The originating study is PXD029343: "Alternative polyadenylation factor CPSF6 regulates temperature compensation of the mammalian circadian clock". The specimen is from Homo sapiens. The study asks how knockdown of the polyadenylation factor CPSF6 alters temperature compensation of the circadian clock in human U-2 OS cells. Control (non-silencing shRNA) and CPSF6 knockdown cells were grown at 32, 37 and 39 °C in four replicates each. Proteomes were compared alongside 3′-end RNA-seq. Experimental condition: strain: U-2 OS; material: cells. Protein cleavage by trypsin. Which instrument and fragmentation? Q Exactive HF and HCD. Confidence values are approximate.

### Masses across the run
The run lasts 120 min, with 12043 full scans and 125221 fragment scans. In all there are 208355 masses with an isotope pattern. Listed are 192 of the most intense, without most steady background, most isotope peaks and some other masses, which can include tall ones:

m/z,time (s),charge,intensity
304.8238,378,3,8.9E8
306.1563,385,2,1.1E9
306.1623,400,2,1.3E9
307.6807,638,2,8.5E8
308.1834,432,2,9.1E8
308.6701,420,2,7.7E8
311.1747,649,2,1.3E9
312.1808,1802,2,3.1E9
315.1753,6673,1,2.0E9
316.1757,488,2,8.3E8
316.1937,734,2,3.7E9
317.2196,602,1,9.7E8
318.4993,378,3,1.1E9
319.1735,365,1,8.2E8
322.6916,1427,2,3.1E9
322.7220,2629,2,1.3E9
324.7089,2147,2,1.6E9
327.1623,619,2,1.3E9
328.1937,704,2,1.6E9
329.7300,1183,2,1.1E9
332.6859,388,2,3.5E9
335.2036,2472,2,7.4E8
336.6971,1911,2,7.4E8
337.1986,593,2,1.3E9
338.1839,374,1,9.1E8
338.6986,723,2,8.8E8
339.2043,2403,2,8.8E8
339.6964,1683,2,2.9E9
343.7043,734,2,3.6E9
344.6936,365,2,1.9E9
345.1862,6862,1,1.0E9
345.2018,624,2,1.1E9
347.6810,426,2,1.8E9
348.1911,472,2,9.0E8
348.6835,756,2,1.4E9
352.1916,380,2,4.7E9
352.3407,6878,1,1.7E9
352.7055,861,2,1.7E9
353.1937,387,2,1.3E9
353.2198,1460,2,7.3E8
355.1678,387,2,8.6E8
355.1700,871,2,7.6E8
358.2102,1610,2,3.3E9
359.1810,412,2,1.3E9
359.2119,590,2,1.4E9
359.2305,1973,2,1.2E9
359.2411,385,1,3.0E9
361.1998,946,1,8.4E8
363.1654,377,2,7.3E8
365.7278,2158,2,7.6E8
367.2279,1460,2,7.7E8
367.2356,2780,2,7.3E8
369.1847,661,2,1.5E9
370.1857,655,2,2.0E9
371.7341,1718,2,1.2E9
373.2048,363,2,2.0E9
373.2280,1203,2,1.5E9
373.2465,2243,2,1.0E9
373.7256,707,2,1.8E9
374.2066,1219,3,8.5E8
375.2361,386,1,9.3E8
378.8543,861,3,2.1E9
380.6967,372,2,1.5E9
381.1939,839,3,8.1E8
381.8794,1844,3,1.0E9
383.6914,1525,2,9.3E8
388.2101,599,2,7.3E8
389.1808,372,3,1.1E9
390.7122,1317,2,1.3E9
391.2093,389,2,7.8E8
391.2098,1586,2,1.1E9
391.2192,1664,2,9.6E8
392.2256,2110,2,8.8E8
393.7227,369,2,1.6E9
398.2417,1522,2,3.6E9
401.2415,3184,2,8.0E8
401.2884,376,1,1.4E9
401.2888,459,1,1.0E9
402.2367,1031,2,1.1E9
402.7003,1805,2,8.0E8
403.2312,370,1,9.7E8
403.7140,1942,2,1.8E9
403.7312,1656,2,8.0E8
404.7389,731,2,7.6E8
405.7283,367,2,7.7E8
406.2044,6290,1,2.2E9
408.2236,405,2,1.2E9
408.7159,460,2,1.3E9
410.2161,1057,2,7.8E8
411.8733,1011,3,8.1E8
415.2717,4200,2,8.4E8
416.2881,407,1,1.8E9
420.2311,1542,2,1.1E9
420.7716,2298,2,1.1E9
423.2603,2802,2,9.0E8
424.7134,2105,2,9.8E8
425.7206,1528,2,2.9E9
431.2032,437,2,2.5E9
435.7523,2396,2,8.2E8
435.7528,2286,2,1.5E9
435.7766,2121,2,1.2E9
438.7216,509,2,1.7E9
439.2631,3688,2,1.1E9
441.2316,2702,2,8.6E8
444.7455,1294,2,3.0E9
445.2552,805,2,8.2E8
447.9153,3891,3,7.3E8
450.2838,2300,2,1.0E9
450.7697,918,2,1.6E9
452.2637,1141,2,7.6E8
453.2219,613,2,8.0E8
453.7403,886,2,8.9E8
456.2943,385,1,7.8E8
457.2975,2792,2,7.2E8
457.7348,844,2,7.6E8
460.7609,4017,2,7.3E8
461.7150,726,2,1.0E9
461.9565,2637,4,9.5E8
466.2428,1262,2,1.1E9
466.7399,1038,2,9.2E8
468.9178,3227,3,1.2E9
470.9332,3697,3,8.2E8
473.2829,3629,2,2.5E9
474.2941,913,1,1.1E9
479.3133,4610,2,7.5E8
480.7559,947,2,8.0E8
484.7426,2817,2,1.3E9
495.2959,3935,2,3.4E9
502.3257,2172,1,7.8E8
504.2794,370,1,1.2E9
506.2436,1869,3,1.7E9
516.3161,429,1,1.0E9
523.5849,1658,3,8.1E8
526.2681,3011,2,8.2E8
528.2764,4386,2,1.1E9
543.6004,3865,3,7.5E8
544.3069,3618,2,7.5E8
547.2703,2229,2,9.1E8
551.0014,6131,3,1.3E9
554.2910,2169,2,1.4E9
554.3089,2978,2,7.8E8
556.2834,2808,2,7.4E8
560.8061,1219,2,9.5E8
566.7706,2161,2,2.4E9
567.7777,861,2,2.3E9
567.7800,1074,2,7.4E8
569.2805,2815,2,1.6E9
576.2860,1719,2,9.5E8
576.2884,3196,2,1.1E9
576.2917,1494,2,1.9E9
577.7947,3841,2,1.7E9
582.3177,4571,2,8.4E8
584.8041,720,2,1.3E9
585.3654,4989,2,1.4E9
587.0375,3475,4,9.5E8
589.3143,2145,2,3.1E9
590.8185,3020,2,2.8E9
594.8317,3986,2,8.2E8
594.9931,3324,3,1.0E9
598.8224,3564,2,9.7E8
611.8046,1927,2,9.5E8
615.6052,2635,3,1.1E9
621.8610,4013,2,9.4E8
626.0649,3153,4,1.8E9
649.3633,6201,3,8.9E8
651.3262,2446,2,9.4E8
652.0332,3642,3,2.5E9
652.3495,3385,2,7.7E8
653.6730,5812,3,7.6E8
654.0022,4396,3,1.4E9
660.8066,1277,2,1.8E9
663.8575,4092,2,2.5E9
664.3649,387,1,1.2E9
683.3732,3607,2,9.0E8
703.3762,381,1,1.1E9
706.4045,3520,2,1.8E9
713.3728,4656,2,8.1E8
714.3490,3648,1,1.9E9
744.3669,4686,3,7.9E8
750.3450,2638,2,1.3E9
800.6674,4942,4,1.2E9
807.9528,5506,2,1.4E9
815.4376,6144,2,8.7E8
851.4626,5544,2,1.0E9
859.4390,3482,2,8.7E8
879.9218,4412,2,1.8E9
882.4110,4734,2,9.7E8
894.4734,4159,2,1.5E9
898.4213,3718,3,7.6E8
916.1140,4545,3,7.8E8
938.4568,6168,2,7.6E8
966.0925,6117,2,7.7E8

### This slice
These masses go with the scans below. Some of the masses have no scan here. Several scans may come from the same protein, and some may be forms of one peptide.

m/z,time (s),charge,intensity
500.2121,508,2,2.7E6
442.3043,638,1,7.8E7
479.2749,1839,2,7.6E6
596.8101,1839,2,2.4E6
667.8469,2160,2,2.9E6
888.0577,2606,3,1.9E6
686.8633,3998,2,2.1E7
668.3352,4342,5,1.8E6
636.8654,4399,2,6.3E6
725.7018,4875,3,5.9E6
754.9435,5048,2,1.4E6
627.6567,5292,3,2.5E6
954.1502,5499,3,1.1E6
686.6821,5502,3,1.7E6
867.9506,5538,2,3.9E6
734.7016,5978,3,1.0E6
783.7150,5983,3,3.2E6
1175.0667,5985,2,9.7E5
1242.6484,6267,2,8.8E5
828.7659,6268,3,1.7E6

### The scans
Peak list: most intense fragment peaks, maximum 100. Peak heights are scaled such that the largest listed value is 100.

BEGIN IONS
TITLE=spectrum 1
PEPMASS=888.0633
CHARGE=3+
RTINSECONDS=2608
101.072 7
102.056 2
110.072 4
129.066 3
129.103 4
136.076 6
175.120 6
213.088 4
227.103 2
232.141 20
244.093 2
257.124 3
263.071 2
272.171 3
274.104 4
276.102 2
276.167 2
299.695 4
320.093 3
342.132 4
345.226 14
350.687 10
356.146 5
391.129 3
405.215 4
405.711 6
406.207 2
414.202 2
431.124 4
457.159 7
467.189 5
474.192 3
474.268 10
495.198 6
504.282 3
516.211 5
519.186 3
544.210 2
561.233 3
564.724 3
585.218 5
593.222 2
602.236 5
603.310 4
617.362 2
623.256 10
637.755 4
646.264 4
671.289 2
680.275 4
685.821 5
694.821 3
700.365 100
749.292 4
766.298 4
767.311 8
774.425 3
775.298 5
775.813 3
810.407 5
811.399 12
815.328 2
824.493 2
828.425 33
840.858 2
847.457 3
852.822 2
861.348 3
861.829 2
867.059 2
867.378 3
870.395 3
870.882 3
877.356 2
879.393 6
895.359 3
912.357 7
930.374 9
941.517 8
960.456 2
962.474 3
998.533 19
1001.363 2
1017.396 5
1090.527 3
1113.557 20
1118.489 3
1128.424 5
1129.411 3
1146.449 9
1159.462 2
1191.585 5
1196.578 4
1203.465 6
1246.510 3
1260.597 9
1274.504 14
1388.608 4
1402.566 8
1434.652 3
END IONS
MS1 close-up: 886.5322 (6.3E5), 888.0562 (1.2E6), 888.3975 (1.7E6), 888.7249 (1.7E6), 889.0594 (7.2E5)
Best match: DNQHQGSYSEGAQM(ox)N(deam)GIQPEEIGR
Match probability: 0.99
Other possibilities: none close
Protein: General vesicular transport factor p115 (USO1, O60763)
Annotation: {"imm(Q)": 101.07, "imm(E)": 102.06, "imm(H)": 110.07, "GA internal": 129.07, "imm(Y)": 136.08, "y1": 175.12, "PE internal": 227.10, "y2": 232.14, "GAQ internal": 257.12, "M(ox)N(deam) internal": 263.07, "SEG internal": 274.10, "QM(ox) internal": 276.10, "M(ox)N(deam)G internal": 320.09, "y3": 345.23, "y6++": 350.69, "PEE internal": 356.15, "QM(ox)N(deam) internal": 391.13, "y7-H2O++": 405.71, "y7-NH3++": 406.21, "N(deam)GIQ internal": 414.20, "y4": 474.27, "b4": 495.20, "b10-H2O++": 564.72, "b11++": 602.24, "y5": 603.31, "b5": 623.26, "b12++": 637.76, "b6": 680.28, "y12-H2O++": 685.82, "y12++": 694.82, "y6": 700.37, "b7-H2O": 749.29, "b14-H2O++": 766.30, "b7": 767.31, "b14++": 775.30, "y7-H2O": 810.41, "y7-NH3": 811.40, "y7": 828.43, "b16-NH3++": 852.82, "b8-H2O": 912.36, "b8": 930.37, "y8": 941.52, "y9": 998.53, "b9": 1017.40, "y10": 1113.56, "b10-H2O": 1128.42, "b10-NH3": 1129.41, "b10": 1146.45, "b21++": 1159.46, "b11": 1203.47, "a12": 1246.51, "y11": 1260.60, "b12": 1274.50, "b13": 1402.57}

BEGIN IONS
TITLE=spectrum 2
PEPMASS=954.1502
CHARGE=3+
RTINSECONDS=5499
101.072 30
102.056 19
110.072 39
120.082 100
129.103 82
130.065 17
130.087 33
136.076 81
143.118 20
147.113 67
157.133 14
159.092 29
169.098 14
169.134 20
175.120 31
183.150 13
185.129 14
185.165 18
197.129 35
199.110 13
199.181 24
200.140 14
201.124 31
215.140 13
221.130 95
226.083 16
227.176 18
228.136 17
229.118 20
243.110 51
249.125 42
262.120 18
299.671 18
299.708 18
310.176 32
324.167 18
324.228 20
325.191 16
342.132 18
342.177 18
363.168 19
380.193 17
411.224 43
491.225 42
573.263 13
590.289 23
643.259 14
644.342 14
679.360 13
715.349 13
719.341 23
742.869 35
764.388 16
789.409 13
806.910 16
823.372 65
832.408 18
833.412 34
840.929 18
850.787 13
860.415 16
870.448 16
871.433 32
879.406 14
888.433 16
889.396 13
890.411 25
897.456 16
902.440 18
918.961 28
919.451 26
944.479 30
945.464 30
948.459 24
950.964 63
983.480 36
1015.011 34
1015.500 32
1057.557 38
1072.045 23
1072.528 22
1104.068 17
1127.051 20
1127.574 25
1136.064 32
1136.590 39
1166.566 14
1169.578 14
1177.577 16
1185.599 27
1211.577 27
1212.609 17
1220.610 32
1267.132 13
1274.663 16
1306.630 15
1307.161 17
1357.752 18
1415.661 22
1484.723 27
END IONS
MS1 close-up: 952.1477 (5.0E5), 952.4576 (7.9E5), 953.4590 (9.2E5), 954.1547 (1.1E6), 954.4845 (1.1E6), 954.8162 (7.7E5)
Best match: TFNQVEIKPEM(ox)IGHYLGEFSITYK
Match probability: 0.98
Other possibilities: none close
Protein: Small ribosomal subunit protein uS19 (RPS15, P62841)
Annotation: {"imm(Q)": 101.07, "imm(E)": 102.06, "imm(H)": 110.07, "imm(F)": 120.08, "y1-H2O": 129.10, "y1-NH3": 130.09, "imm(Y)": 136.08, "y1": 147.11, "IT-H2O internal": 197.13, "QV-CO internal": 200.14, "SI internal": 201.12, "IT internal": 215.14, "a2": 221.13, "QV internal": 228.14, "VE internal": 229.12, "NQ internal": 243.11, "b2": 249.13, "FN internal": 262.12, "y2": 310.18, "NQV internal": 342.18, "b3": 363.17, "y3": 411.22, "b4": 491.23, "b5-NH3": 573.26, "b5": 590.29, "b12-NH3++": 715.35, "b6": 719.34, "y13++": 764.39, "b7": 832.41, "b15++": 902.44, "y16-CH4SO++": 918.96, "y8": 944.48, "precursor-NH3+++": 948.46, "y16++": 950.96, "y17++": 1015.01, "b9": 1057.56, "y19-CH4SO++": 1104.07, "y19-H2O++": 1127.05, "y19-NH3++": 1127.57, "y19++": 1136.06, "b10-NH3": 1169.58, "y20++": 1185.60, "y10": 1220.61, "b22-H2O++": 1267.13}

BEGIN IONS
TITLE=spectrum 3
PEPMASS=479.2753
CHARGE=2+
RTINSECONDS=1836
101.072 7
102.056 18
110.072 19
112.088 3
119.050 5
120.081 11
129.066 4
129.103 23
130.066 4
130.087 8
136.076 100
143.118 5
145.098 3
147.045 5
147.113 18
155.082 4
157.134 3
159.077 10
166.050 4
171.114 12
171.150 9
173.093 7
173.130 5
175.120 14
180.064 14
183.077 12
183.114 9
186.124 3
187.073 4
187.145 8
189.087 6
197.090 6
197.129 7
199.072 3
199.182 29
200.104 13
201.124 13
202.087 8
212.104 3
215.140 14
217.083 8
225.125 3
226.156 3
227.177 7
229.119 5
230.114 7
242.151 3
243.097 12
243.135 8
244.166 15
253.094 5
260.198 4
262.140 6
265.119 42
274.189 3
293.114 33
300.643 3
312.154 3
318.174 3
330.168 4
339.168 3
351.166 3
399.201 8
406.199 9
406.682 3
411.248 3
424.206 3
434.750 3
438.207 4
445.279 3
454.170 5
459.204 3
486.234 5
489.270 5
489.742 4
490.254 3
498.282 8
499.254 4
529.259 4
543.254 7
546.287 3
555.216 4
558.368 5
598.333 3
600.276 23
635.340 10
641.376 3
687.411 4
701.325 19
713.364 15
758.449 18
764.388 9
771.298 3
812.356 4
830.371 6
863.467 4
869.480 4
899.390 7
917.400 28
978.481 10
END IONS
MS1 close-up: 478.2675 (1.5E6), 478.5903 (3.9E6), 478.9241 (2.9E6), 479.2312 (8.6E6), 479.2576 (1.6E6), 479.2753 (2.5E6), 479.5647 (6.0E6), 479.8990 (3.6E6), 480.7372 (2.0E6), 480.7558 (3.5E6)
Best match: AQAELNALK
Match probability: 0.90
Other possibilities: none close
Protein: Tumor susceptibility gene 101 protein (TSG101, Q99816)
Annotation: {"imm(Q)": 101.07, "imm(E)": 102.06, "y1-H2O": 129.10, "y1-NH3": 130.09, "y1": 147.11, "b2-NH3": 183.08, "b2": 200.10, "y2": 260.20, "y8-H2O++": 434.75, "y4": 445.28, "y5": 558.37, "y6": 687.41, "y7": 758.45, "y8-NH3": 869.48}
Likely also present: YELISETGGSHDK (3+), giving y2 262.14, b2 293.11, y3 399.20, b3 406.20, y4 486.23, y5 543.25, y6 600.28, y7 701.33, y8 830.37, y9 917.40

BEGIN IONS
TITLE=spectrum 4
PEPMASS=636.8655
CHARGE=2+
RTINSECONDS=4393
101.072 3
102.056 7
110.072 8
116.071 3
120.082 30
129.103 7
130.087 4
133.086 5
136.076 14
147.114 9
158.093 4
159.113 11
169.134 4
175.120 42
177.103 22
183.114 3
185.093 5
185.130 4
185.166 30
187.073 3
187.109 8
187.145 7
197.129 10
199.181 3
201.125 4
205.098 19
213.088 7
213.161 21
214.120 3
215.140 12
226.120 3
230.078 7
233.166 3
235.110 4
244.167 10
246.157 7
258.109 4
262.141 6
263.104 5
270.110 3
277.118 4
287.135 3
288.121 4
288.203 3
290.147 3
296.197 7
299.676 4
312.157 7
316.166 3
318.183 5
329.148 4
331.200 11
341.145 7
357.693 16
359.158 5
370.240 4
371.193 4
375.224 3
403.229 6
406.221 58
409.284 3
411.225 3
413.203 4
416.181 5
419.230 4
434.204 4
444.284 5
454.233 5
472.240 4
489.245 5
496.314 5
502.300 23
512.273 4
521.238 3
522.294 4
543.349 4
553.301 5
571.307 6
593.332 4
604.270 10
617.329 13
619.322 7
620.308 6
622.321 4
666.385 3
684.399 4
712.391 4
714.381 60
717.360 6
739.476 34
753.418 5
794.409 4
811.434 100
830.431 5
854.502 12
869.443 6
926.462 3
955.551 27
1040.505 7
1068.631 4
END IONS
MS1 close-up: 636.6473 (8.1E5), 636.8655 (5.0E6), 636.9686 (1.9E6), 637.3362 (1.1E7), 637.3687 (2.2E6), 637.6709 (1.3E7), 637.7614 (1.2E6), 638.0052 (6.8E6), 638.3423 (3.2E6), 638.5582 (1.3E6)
Best match: GFITDPVVLSPK
Match probability: 0.99
Other possibilities: none close
Protein: Inosine-5'-monophosphate dehydrogenase 2 (IMPDH2, P12268)
Annotation: {"imm(F)": 120.08, "y1-H2O": 129.10, "y1-NH3": 130.09, "y1": 147.11, "a2": 177.10, "b2": 205.10, "y2": 244.17, "PVV internal": 296.20, "DPV internal": 312.16, "b3": 318.18, "y3": 331.20, "y7++": 370.24, "PVVL internal": 409.28, "DPVV internal": 411.23, "TDPV internal": 413.20, "b4": 419.23, "y4": 444.28, "PVVLS internal": 496.31, "y5": 543.35, "y7": 739.48, "b8-H2O": 811.43, "y8": 854.50, "y9": 955.55, "y10": 1068.63}

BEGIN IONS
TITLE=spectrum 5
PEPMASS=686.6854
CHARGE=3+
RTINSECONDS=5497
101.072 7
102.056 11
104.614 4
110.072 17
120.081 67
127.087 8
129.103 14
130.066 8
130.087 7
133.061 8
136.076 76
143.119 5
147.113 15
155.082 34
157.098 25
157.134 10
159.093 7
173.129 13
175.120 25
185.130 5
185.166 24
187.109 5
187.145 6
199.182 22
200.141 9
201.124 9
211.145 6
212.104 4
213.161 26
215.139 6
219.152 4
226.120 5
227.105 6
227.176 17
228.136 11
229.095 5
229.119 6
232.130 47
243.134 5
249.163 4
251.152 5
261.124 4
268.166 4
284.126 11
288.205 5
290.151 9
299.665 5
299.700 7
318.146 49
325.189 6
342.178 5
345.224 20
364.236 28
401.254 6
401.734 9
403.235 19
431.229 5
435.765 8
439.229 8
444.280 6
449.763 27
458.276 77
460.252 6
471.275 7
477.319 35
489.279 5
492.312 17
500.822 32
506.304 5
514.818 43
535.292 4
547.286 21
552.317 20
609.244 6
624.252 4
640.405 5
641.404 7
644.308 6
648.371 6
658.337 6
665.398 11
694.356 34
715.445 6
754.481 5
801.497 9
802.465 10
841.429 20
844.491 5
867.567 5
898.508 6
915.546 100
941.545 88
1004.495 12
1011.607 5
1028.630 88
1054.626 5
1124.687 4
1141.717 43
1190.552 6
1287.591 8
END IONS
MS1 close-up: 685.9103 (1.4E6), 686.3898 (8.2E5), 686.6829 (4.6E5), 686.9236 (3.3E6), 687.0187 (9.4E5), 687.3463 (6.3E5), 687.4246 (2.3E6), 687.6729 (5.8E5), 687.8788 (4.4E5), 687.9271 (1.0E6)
Best match: LLAATTEAPGEYFFSDGIR
Match probability: 0.99
Other possibilities: none close
Protein: Inosine-5'-monophosphate dehydrogenase 2 (IMPDH2, P12268)
Annotation: {"imm(E)": 102.06, "imm(F)": 120.08, "imm(Y)": 136.08, "y1": 175.12, "a2": 199.18, "APG internal": 226.12, "b2": 227.18, "PGE internal": 284.13, "y2": 288.21, "y3": 345.22, "y4": 460.25, "y5": 547.29, "y11++": 644.31, "y6": 694.36, "y7": 841.43, "y8": 1004.50, "y10": 1190.55}

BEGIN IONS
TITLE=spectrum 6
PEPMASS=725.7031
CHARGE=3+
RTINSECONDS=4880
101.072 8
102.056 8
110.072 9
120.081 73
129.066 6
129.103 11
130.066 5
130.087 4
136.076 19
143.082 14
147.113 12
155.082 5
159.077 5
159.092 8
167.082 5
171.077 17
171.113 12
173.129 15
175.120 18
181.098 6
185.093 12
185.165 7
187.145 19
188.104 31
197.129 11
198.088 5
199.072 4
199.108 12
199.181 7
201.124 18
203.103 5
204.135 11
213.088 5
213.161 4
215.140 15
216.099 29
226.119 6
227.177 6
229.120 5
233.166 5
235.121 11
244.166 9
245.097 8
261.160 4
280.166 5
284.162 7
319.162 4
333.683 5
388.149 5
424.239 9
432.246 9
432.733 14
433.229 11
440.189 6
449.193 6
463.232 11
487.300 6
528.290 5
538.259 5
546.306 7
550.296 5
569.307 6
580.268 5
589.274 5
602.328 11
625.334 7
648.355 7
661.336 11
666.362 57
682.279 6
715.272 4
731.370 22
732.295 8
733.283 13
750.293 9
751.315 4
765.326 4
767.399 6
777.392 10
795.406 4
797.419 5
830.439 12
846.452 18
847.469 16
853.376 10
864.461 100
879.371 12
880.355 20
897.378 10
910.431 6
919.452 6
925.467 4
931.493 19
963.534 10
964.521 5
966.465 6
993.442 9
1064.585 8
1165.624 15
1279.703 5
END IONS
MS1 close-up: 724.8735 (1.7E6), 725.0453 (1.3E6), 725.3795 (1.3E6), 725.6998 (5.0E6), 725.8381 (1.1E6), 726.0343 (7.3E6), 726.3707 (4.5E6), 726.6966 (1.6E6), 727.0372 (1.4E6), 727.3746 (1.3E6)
Best match: NTN(deam)GSQFFITTVPTPHLDGK
Match probability: 0.95
Other possibilities: none close
Protein: Peptidyl-prolyl cis-trans isomerase D (PPID, Q08752)
Annotation: {"imm(Q)": 101.07, "imm(H)": 110.07, "imm(F)": 120.08, "y1-H2O": 129.10, "y1-NH3": 130.09, "y1": 147.11, "PT-CO internal": 171.11, "TV-CO internal": 173.13, "PT-H2O internal": 181.10, "TT-H2O internal": 185.09, "IT-CO internal": 187.15, "a2": 188.10, "VP internal": 197.13, "b2-H2O": 198.09, "b2-NH3": 199.07, "PT internal": 199.11, "TV internal": 201.12, "TT internal": 203.10, "y2": 204.14, "IT internal": 215.14, "b2": 216.10, "LD internal": 229.12, "FI-CO internal": 233.17, "PH internal": 235.12, "FI internal": 261.16, "y3": 319.16, "y6++": 333.68, "b4": 388.15, "y4": 432.25, "y8++": 432.73, "PHLD internal": 463.23, "PTPHL internal": 546.31, "y5": 569.31, "y6-H2O": 648.36, "PTPHLD internal": 661.34, "y6": 666.36, "b7-H2O": 732.30, "b7-NH3": 733.28, "y7": 767.40, "y8-H2O": 846.45, "y8": 864.46, "b8-H2O": 879.37, "b8-NH3": 880.36, "b8": 897.38, "y9": 963.53, "b9-NH3": 993.44, "y10": 1064.59, "y11": 1165.62}

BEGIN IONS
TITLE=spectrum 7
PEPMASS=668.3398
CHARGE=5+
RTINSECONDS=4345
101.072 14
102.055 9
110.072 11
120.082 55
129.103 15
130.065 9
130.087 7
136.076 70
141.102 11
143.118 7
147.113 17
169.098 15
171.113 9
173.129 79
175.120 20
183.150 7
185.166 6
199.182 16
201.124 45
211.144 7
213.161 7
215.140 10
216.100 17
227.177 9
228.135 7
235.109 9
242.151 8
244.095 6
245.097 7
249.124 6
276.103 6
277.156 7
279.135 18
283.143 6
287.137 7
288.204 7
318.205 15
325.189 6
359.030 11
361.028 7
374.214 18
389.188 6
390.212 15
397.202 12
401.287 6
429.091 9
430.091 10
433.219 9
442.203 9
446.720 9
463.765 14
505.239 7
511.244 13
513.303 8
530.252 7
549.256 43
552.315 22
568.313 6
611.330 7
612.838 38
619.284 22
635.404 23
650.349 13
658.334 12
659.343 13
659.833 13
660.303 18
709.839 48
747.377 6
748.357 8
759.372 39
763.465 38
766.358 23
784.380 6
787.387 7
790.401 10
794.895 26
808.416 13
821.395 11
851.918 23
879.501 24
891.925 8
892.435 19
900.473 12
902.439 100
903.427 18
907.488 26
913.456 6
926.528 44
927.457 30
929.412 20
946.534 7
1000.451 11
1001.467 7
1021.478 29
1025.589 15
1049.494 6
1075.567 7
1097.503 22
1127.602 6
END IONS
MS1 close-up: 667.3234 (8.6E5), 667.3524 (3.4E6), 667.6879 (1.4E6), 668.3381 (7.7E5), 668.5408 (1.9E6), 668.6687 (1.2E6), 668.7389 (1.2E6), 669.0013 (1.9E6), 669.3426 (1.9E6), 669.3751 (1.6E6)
Best match: FERPQYAEILADHPDAPM(ox)SQVYGAPHLLR
Match probability: 0.99
Other possibilities: none close
Protein: Mortality factor 4-like protein 1 (MORF4L1, Q9UBU8)
Annotation: {"imm(Q)": 101.07, "imm(E)": 102.06, "imm(H)": 110.07, "imm(F)": 120.08, "imm(Y)": 136.08, "y1": 175.12, "a2": 249.12, "y2": 288.20, "y5++": 318.21, "y3": 401.29, "b3": 433.22, "b7++": 446.72, "y8++": 463.77, "b8++": 511.24, "y9++": 513.30, "y5": 635.40, "b5": 658.33, "b11++": 659.83, "y7": 763.47, "b6": 821.40, "b15++": 891.93, "b7": 892.44, "y8": 926.53, "b16++": 927.46, "y18-H2O++": 1001.47, "b8": 1021.48, "y9": 1025.59, "b18++": 1049.49}

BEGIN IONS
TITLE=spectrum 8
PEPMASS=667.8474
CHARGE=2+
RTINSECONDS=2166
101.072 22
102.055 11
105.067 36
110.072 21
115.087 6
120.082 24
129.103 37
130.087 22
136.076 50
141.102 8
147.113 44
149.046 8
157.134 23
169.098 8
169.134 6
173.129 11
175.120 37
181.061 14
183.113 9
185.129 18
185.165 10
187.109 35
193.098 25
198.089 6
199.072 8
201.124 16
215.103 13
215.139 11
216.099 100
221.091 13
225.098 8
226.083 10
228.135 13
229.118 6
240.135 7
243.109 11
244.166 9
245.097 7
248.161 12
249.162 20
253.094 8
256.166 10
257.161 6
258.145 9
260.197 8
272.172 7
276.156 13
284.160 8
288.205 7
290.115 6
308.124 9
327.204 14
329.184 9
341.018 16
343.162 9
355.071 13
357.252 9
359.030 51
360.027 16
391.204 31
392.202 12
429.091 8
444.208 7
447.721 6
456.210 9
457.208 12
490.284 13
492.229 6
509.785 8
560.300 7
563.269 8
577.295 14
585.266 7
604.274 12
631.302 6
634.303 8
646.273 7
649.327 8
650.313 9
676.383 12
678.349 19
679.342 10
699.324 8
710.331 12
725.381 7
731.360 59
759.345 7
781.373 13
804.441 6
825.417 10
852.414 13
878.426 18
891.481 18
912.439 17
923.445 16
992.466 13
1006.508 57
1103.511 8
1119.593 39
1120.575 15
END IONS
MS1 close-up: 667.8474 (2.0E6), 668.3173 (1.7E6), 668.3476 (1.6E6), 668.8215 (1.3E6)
Best match: SQLN(deam)SQSVEITK
Match probability: 0.99
Other possibilities: none close
Protein: General vesicular transport factor p115 (USO1, O60763)
Annotation: {"imm(Q)": 101.07, "imm(E)": 102.06, "y1-H2O": 129.10, "y1-NH3": 130.09, "y1": 147.11, "b2-H2O": 198.09, "b2-NH3": 199.07, "b2": 216.10, "y2": 248.16, "b3": 329.18, "b4": 444.21, "y4": 490.28, "y10++": 560.30, "y6": 676.38, "y7": 804.44, "y8": 891.48, "y9": 1006.51, "y10": 1119.59}

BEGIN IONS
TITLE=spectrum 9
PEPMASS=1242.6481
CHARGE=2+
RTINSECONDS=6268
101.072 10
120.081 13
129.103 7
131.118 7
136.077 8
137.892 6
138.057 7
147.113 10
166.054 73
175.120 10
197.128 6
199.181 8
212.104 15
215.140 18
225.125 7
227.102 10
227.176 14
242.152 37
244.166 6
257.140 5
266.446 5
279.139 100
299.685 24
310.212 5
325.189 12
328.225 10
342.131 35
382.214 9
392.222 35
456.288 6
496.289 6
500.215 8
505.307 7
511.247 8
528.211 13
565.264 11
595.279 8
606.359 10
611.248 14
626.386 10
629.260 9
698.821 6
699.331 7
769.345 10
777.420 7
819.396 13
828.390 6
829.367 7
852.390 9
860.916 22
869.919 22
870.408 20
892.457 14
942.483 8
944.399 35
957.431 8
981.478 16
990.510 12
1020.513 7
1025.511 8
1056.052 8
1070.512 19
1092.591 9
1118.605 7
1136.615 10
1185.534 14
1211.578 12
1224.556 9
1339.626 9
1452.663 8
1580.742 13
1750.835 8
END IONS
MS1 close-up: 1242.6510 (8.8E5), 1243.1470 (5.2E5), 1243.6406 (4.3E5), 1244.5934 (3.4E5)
Best match: LQPEDWTSLDGPLQGLQTLLLM(ox)
Match probability: 0.99
Other possibilities: none close
Protein: GPI-anchor transamidase component GPAA1 (GPAA1, O43292)
Annotation: {"imm(Q)": 101.07, "y1": 166.05, "LL-CO internal": 199.18, "y2-CH4SO": 215.14, "b2-NH3": 225.13, "PE internal": 227.10, "LL internal": 227.18, "b2": 242.15, "y2": 279.14, "y3-CH4SO": 328.23, "PED internal": 342.13, "y3": 392.22, "y4": 505.31, "PEDW internal": 528.21, "b5-H2O": 565.26, "y5": 606.36, "PEDWT internal": 629.26, "b6": 769.35, "b7-H2O": 852.39, "b7": 870.41, "b8": 957.43, "b9": 1070.51, "b10": 1185.53, "b11-H2O": 1224.56, "b12": 1339.63, "b14": 1580.74, "b16": 1750.84}

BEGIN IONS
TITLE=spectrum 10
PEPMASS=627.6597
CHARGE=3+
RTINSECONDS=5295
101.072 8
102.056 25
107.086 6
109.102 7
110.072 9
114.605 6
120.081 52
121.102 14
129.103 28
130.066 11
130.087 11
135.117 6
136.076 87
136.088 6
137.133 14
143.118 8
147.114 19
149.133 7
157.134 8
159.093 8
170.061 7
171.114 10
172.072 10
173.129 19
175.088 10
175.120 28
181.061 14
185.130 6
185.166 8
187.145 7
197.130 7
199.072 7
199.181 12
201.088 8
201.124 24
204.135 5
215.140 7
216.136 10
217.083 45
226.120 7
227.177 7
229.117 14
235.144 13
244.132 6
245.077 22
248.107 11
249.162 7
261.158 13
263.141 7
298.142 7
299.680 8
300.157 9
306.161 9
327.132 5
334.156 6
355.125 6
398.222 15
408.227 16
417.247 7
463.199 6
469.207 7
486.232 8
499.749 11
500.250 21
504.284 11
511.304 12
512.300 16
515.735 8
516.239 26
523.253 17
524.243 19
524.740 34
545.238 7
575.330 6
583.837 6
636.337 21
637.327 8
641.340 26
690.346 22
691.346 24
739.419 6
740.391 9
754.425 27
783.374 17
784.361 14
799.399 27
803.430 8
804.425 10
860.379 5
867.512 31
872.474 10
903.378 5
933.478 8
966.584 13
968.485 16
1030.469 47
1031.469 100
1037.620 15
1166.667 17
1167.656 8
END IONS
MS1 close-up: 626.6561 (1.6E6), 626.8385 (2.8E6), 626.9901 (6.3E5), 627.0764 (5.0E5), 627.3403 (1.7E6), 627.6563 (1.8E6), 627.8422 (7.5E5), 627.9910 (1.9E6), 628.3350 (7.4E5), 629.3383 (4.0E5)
Best match: DEGNEAVEAVLLESIHR
Match probability: 0.90
Other possibilities: none close
Protein: Sterile alpha motif domain-containing protein 9 (SAMD9, Q5K651)
Annotation: {"imm(E)": 102.06, "imm(H)": 110.07, "y1": 175.12, "a2": 217.08, "b2": 245.08, "y4": 512.30, "y10-NH3++": 575.33, "y10++": 583.84, "y5": 641.34, "y6": 754.43, "y7": 867.51, "y8": 966.58, "y9": 1037.62, "y10": 1166.67}
Likely also present: IFHIVENDLYIDFGGK (3+), giving y1 147.11, y2 204.14, y3 261.16, b3 398.22, y4 408.23, b4 511.30, y5 523.25, y6 636.34, b6 739.42

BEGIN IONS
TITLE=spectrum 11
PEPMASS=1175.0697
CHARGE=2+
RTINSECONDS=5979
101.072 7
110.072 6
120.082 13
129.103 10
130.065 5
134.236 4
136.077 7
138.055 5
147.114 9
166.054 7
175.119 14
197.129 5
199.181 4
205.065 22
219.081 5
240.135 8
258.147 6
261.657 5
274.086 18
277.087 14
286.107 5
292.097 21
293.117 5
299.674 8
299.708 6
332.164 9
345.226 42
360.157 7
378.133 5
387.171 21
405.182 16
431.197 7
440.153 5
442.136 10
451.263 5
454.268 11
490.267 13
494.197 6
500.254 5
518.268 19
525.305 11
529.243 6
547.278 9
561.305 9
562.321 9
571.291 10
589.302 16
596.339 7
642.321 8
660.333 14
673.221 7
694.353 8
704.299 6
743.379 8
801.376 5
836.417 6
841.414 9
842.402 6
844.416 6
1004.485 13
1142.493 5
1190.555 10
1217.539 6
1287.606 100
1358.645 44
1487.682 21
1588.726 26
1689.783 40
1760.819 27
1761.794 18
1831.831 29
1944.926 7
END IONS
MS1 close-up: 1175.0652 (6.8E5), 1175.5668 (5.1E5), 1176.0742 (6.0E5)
Against scan 5, this peptide measures about 291.09 Da heavier. Recurring here: scan 5's y1, y3, y5, y6, y7, y8 and y10. Shifted by that mass: scan 5's b2 to 518.27 (b5 here).
Best match: M(ox)GSLLAATTEAPGEYFFSDGIR
Match probability: 0.99
Other possibilities: none close
Protein: Inosine-5'-monophosphate dehydrogenase 2 (IMPDH2, P12268)
Annotation: {"imm(F)": 120.08, "imm(Y)": 136.08, "y1": 175.12, "b2": 205.07, "GSL-H2O internal": 240.14, "GSL internal": 258.15, "b3-H2O": 274.09, "b3": 292.10, "y3": 345.23, "b4-H2O": 387.17, "b4": 405.18, "b5-CH4SO": 454.27, "a5": 490.27, "b5-H2O": 500.25, "b5": 518.27, "b6-CH4SO": 525.31, "y5": 547.28, "a6": 561.31, "b6-H2O": 571.29, "b6": 589.30, "b7-CH4SO": 596.34, "b7-H2O": 642.32, "b7": 660.33, "y6": 694.35, "b8-H2O": 743.38, "y7": 841.41, "b9-H2O": 844.42, "y8": 1004.49, "y10": 1190.56, "y11": 1287.61, "y12": 1358.65, "y13": 1487.68, "y14": 1588.73, "y15": 1689.78, "y16": 1760.82, "y17": 1831.83, "y18": 1944.93}

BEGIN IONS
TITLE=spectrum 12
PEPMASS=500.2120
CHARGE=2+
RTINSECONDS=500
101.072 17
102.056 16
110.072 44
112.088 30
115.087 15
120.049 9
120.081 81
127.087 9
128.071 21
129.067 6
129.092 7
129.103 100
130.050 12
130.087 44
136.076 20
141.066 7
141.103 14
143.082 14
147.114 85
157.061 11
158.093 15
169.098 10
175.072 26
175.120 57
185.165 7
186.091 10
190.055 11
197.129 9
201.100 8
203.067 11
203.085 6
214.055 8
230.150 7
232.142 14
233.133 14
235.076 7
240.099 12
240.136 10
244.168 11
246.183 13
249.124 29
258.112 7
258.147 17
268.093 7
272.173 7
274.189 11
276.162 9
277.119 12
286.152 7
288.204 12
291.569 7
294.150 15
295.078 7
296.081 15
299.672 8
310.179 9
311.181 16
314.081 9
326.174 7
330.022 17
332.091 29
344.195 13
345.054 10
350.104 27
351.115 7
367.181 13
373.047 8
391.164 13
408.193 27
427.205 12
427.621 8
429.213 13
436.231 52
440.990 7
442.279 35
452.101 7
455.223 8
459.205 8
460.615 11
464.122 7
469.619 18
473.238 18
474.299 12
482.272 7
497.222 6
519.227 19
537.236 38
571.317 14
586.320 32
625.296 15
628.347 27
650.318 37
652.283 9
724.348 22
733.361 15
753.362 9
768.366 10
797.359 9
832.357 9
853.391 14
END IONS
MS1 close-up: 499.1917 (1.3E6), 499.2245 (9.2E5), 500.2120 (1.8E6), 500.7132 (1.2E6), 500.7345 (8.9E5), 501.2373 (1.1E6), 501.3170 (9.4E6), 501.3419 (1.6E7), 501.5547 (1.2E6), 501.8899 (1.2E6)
Best match: DSM(ox)IENM(ox)K
Match probability: 0.99
Other possibilities: none close
Protein: General vesicular transport factor p115 (USO1, O60763)
Annotation: {"imm(E)": 102.06, "y1-H2O": 129.10, "y1-NH3": 130.09, "y1": 147.11, "a2": 175.07, "b2": 203.07, "y2-CH4SO": 230.15, "y2-NH3": 277.12, "y2": 294.15, "b3-H2O": 332.09, "y3-CH4SO": 344.20, "b3": 350.10, "y3-NH3": 391.16, "y3": 408.19, "y4-CH4SO": 473.24, "y4-H2O": 519.23, "y4": 537.24, "y5-CH4SO": 586.32, "y5": 650.32, "y6-CH4SO": 733.36, "y6": 797.36}

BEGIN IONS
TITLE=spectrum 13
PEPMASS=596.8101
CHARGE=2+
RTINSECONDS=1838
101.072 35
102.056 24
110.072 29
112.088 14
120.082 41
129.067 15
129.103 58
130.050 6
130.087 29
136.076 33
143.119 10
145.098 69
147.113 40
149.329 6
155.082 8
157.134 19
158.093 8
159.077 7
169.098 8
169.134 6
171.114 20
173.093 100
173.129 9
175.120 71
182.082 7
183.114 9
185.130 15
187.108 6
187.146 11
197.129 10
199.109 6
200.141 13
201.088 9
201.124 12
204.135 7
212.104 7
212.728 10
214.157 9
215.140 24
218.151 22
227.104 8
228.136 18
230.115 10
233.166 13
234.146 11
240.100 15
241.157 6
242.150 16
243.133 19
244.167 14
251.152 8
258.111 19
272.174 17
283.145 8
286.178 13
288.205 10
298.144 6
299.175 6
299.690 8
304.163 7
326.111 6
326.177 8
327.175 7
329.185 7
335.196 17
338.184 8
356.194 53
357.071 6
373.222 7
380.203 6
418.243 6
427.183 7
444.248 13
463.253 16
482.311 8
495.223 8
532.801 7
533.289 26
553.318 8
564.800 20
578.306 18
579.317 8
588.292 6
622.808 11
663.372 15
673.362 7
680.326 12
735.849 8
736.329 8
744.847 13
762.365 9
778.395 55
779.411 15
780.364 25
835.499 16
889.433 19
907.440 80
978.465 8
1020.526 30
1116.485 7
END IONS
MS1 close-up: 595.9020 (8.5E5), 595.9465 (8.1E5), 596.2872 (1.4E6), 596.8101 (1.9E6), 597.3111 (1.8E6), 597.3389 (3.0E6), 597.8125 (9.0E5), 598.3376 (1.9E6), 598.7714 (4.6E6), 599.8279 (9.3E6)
Best match: TAIEDSIQTSK
Match probability: 0.99
Other possibilities: none close
Protein: Sterile alpha motif domain-containing protein 9 (SAMD9, Q5K651)
Annotation: {"imm(Q)": 101.07, "imm(E)": 102.06, "y1-H2O": 129.10, "y1-NH3": 130.09, "a2": 145.10, "y1": 147.11, "b2-H2O": 155.08, "b2": 173.09, "y2": 234.15, "b3": 286.18, "SIQ internal": 329.19, "y3": 335.20, "y4": 463.25, "precursor-NH3++": 588.29, "y6": 663.37, "y7": 778.40, "y8-H2O": 889.43, "y8": 907.44, "y9": 1020.53}

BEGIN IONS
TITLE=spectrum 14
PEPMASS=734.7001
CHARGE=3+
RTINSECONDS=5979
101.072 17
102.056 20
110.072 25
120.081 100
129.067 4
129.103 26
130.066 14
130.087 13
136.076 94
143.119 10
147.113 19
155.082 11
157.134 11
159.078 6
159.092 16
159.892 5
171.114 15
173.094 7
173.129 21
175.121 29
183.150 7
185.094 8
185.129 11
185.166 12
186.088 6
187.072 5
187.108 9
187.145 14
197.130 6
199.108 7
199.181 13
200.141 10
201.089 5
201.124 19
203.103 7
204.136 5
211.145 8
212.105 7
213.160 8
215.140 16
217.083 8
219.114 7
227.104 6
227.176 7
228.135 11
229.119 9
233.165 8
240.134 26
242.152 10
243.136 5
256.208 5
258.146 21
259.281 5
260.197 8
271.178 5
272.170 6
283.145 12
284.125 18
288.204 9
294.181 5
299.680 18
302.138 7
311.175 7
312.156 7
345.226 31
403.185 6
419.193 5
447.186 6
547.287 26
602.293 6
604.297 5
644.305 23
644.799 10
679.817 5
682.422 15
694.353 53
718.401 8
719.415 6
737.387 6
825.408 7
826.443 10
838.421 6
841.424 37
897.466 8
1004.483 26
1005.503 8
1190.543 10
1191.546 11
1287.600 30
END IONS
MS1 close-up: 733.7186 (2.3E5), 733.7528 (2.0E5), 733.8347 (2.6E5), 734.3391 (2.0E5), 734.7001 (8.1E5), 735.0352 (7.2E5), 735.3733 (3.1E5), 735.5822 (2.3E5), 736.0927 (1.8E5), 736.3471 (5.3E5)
Relative to scan 5, this peptide measures about 144.04 Da heavier. The peaks in common include scan 5's y2, y3, y5, y6, y7, y8, y10 and y11++.
Best match: GSLLAATTEAPGEYFFSDGIR
Match probability: 0.99
Other possibilities: none close
Protein: Inosine-5'-monophosphate dehydrogenase 2 (IMPDH2, P12268)
Annotation: {"imm(E)": 102.06, "imm(F)": 120.08, "imm(Y)": 136.08, "GI-CO internal": 143.12, "PG internal": 155.08, "LA-CO internal": 157.13, "GE-CO internal": 159.08, "GI internal": 171.11, "AT internal": 173.09, "SL-CO internal": 173.13, "y1": 175.12, "TT-H2O internal": 185.09, "LA internal": 185.13, "GE internal": 187.07, "LL-CO internal": 199.18, "EA internal": 201.09, "SL internal": 201.12, "TT internal": 203.10, "LL internal": 227.18, "b3-H2O": 240.13, "b3": 258.15, "y2-NH3": 271.18, "PGE internal": 284.13, "y2": 288.20, "TEA internal": 302.14, "y3": 345.23, "ATTE internal": 403.19, "PGEY internal": 447.19, "y5": 547.29, "y11++": 644.31, "y12++": 679.82, "y6": 694.35, "b9-H2O": 826.44, "y7": 841.42, "b10-H2O": 897.47, "y8": 1004.48, "y10": 1190.54, "y10 isotope": 1191.55, "y11": 1287.60}

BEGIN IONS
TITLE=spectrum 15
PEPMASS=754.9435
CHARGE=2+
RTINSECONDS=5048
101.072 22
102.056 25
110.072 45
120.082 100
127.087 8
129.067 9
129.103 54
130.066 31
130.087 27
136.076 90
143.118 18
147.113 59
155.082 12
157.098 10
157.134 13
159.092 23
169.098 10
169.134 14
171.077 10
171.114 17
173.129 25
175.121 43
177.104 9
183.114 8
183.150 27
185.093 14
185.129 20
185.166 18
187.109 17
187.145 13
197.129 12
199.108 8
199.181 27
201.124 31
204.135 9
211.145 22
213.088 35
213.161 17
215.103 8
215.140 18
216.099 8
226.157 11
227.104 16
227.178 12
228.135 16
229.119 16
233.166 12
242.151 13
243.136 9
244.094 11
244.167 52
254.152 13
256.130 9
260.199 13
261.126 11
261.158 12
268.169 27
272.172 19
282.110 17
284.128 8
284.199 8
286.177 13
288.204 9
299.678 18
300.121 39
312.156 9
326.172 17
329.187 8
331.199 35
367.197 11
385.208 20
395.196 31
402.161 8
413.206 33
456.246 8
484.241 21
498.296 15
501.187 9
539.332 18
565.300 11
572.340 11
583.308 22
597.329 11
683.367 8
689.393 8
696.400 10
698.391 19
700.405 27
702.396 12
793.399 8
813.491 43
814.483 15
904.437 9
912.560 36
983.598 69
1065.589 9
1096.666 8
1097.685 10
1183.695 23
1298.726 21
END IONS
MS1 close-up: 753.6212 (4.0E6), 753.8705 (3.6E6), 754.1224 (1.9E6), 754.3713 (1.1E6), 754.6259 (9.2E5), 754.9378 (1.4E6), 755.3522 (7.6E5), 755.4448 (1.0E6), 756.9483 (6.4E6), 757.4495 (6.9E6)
Best match: IPDSIAVIQQLSPK
Match probability: 0.99
Other possibilities: none close
Protein: Sterile alpha motif domain-containing protein 9 (SAMD9, Q5K651)
Annotation: {"imm(Q)": 101.07, "y1-H2O": 129.10, "y1-NH3": 130.09, "y1": 147.11, "a2": 183.15, "b2": 211.15, "y2-H2O": 226.16, "y2": 244.17, "PDS-H2O internal": 282.11, "IAV internal": 284.20, "PDS internal": 300.12, "b3": 326.17, "y3": 331.20, "a4": 385.21, "b4-H2O": 395.20, "b4": 413.21, "PDSIA internal": 484.24, "y5": 572.34, "PDSIAV internal": 583.31, "b6": 597.33, "y6-NH3": 683.37, "y13-H2O++": 689.39, "b7": 696.40, "y13++": 698.39, "y6": 700.41, "y7": 813.49, "y8": 912.56, "y9": 983.60, "b10": 1065.59, "y10": 1096.67, "y11": 1183.70, "y12": 1298.73}

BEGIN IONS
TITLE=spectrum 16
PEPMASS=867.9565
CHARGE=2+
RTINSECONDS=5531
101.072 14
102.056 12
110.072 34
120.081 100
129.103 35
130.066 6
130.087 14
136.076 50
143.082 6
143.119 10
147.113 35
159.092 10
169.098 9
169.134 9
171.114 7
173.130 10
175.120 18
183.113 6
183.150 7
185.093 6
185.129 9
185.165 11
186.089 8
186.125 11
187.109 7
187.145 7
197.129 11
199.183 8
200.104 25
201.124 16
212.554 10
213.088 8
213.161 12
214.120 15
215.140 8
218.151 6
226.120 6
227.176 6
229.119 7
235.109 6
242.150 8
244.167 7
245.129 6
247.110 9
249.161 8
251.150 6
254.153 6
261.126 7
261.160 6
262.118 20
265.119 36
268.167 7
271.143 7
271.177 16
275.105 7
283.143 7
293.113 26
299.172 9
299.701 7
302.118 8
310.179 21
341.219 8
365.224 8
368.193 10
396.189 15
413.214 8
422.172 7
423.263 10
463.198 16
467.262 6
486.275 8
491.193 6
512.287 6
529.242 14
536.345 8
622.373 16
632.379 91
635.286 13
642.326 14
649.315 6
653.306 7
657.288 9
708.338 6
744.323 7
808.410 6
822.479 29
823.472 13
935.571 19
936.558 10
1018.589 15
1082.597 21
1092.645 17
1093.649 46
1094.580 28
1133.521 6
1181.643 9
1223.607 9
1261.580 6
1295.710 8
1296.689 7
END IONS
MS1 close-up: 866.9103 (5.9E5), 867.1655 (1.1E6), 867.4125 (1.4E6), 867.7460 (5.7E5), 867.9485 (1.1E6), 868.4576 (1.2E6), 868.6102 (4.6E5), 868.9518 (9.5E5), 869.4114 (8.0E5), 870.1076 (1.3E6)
Best match: EYFNVM(ox)LGTQLLYK
Match probability: 0.90
Other possibilities: none close
Protein: Mortality factor 4-like protein 1 (MORF4L1, Q9UBU8) (or a close relative)
Annotation: {"imm(Q)": 101.07, "a1": 102.06, "imm(F)": 120.08, "y1-H2O": 129.10, "y1-NH3": 130.09, "imm(Y)": 136.08, "y1": 147.11, "a2": 265.12, "b2-H2O": 275.11, "b2": 293.11, "y2": 310.18, "b3-H2O": 422.17, "y3": 423.26, "y4": 536.35, "b5-H2O": 635.29, "b5": 653.31, "y7": 822.48, "y8": 935.57, "y9": 1082.60, "y10": 1181.64, "y11": 1295.71}

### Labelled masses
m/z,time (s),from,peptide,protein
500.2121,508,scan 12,DSM(ox)IENM(ox)K,USO1
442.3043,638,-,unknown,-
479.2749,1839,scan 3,AQAELNALK,TSG101
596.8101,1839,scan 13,TAIEDSIQTSK,SAMD9
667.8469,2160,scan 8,SQLN(deam)SQSVEITK,USO1
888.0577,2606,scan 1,DNQHQGSYSEGAQM(ox)N(deam)GIQPEEIGR,USO1
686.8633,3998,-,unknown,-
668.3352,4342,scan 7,FERPQYAEILADHPDAPM(ox)SQVYGAPHLLR,MORF4L1
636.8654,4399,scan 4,GFITDPVVLSPK,IMPDH2
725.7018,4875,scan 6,NTN(deam)GSQFFITTVPTPHLDGK,PPID
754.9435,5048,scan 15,IPDSIAVIQQLSPK,SAMD9
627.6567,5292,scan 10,DEGNEAVEAVLLESIHR,SAMD9
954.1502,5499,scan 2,TFNQVEIKPEM(ox)IGHYLGEFSITYK,RPS15
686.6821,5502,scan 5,LLAATTEAPGEYFFSDGIR,IMPDH2
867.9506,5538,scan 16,EYFNVM(ox)LGTQLLYK,MORF4L1 (or a close relative)
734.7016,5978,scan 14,GSLLAATTEAPGEYFFSDGIR,IMPDH2
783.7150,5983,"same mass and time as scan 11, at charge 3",M(ox)GSLLAATTEAPGEYFFSDGIR,IMPDH2
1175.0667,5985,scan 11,M(ox)GSLLAATTEAPGEYFFSDGIR,IMPDH2
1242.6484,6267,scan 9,LQPEDWTSLDGPLQGLQTLLLM(ox),GPAA1
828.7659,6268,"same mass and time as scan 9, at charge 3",LQPEDWTSLDGPLQGLQTLLLM(ox),GPAA1

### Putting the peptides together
- Scans 1, 8 and 12: 3 peptides of General vesicular transport factor p115 (USO1, O60763). These scans cover residues 711-734, 757-764 and 799-810 of its 962 residues.
- Scans 4, 5, 11 and 14: 4 peptides of Inosine-5'-monophosphate dehydrogenase 2 (IMPDH2, P12268). These scans cover residues 113-124 and 386-407 of its 514 residues.
- Scans 7 and 16: 2 peptides of Mortality factor 4-like protein 1 (MORF4L1, Q9UBU8). These scans cover residues 262-304 of its 362 residues. 1 of the peptides could also come from a close relative.
- Scans 10, 13 and 15: 3 peptides of Sterile alpha motif domain-containing protein 9 (SAMD9, Q5K651). These scans cover residues 77-87, 847-860 and 1061-1077 of its 1589 residues.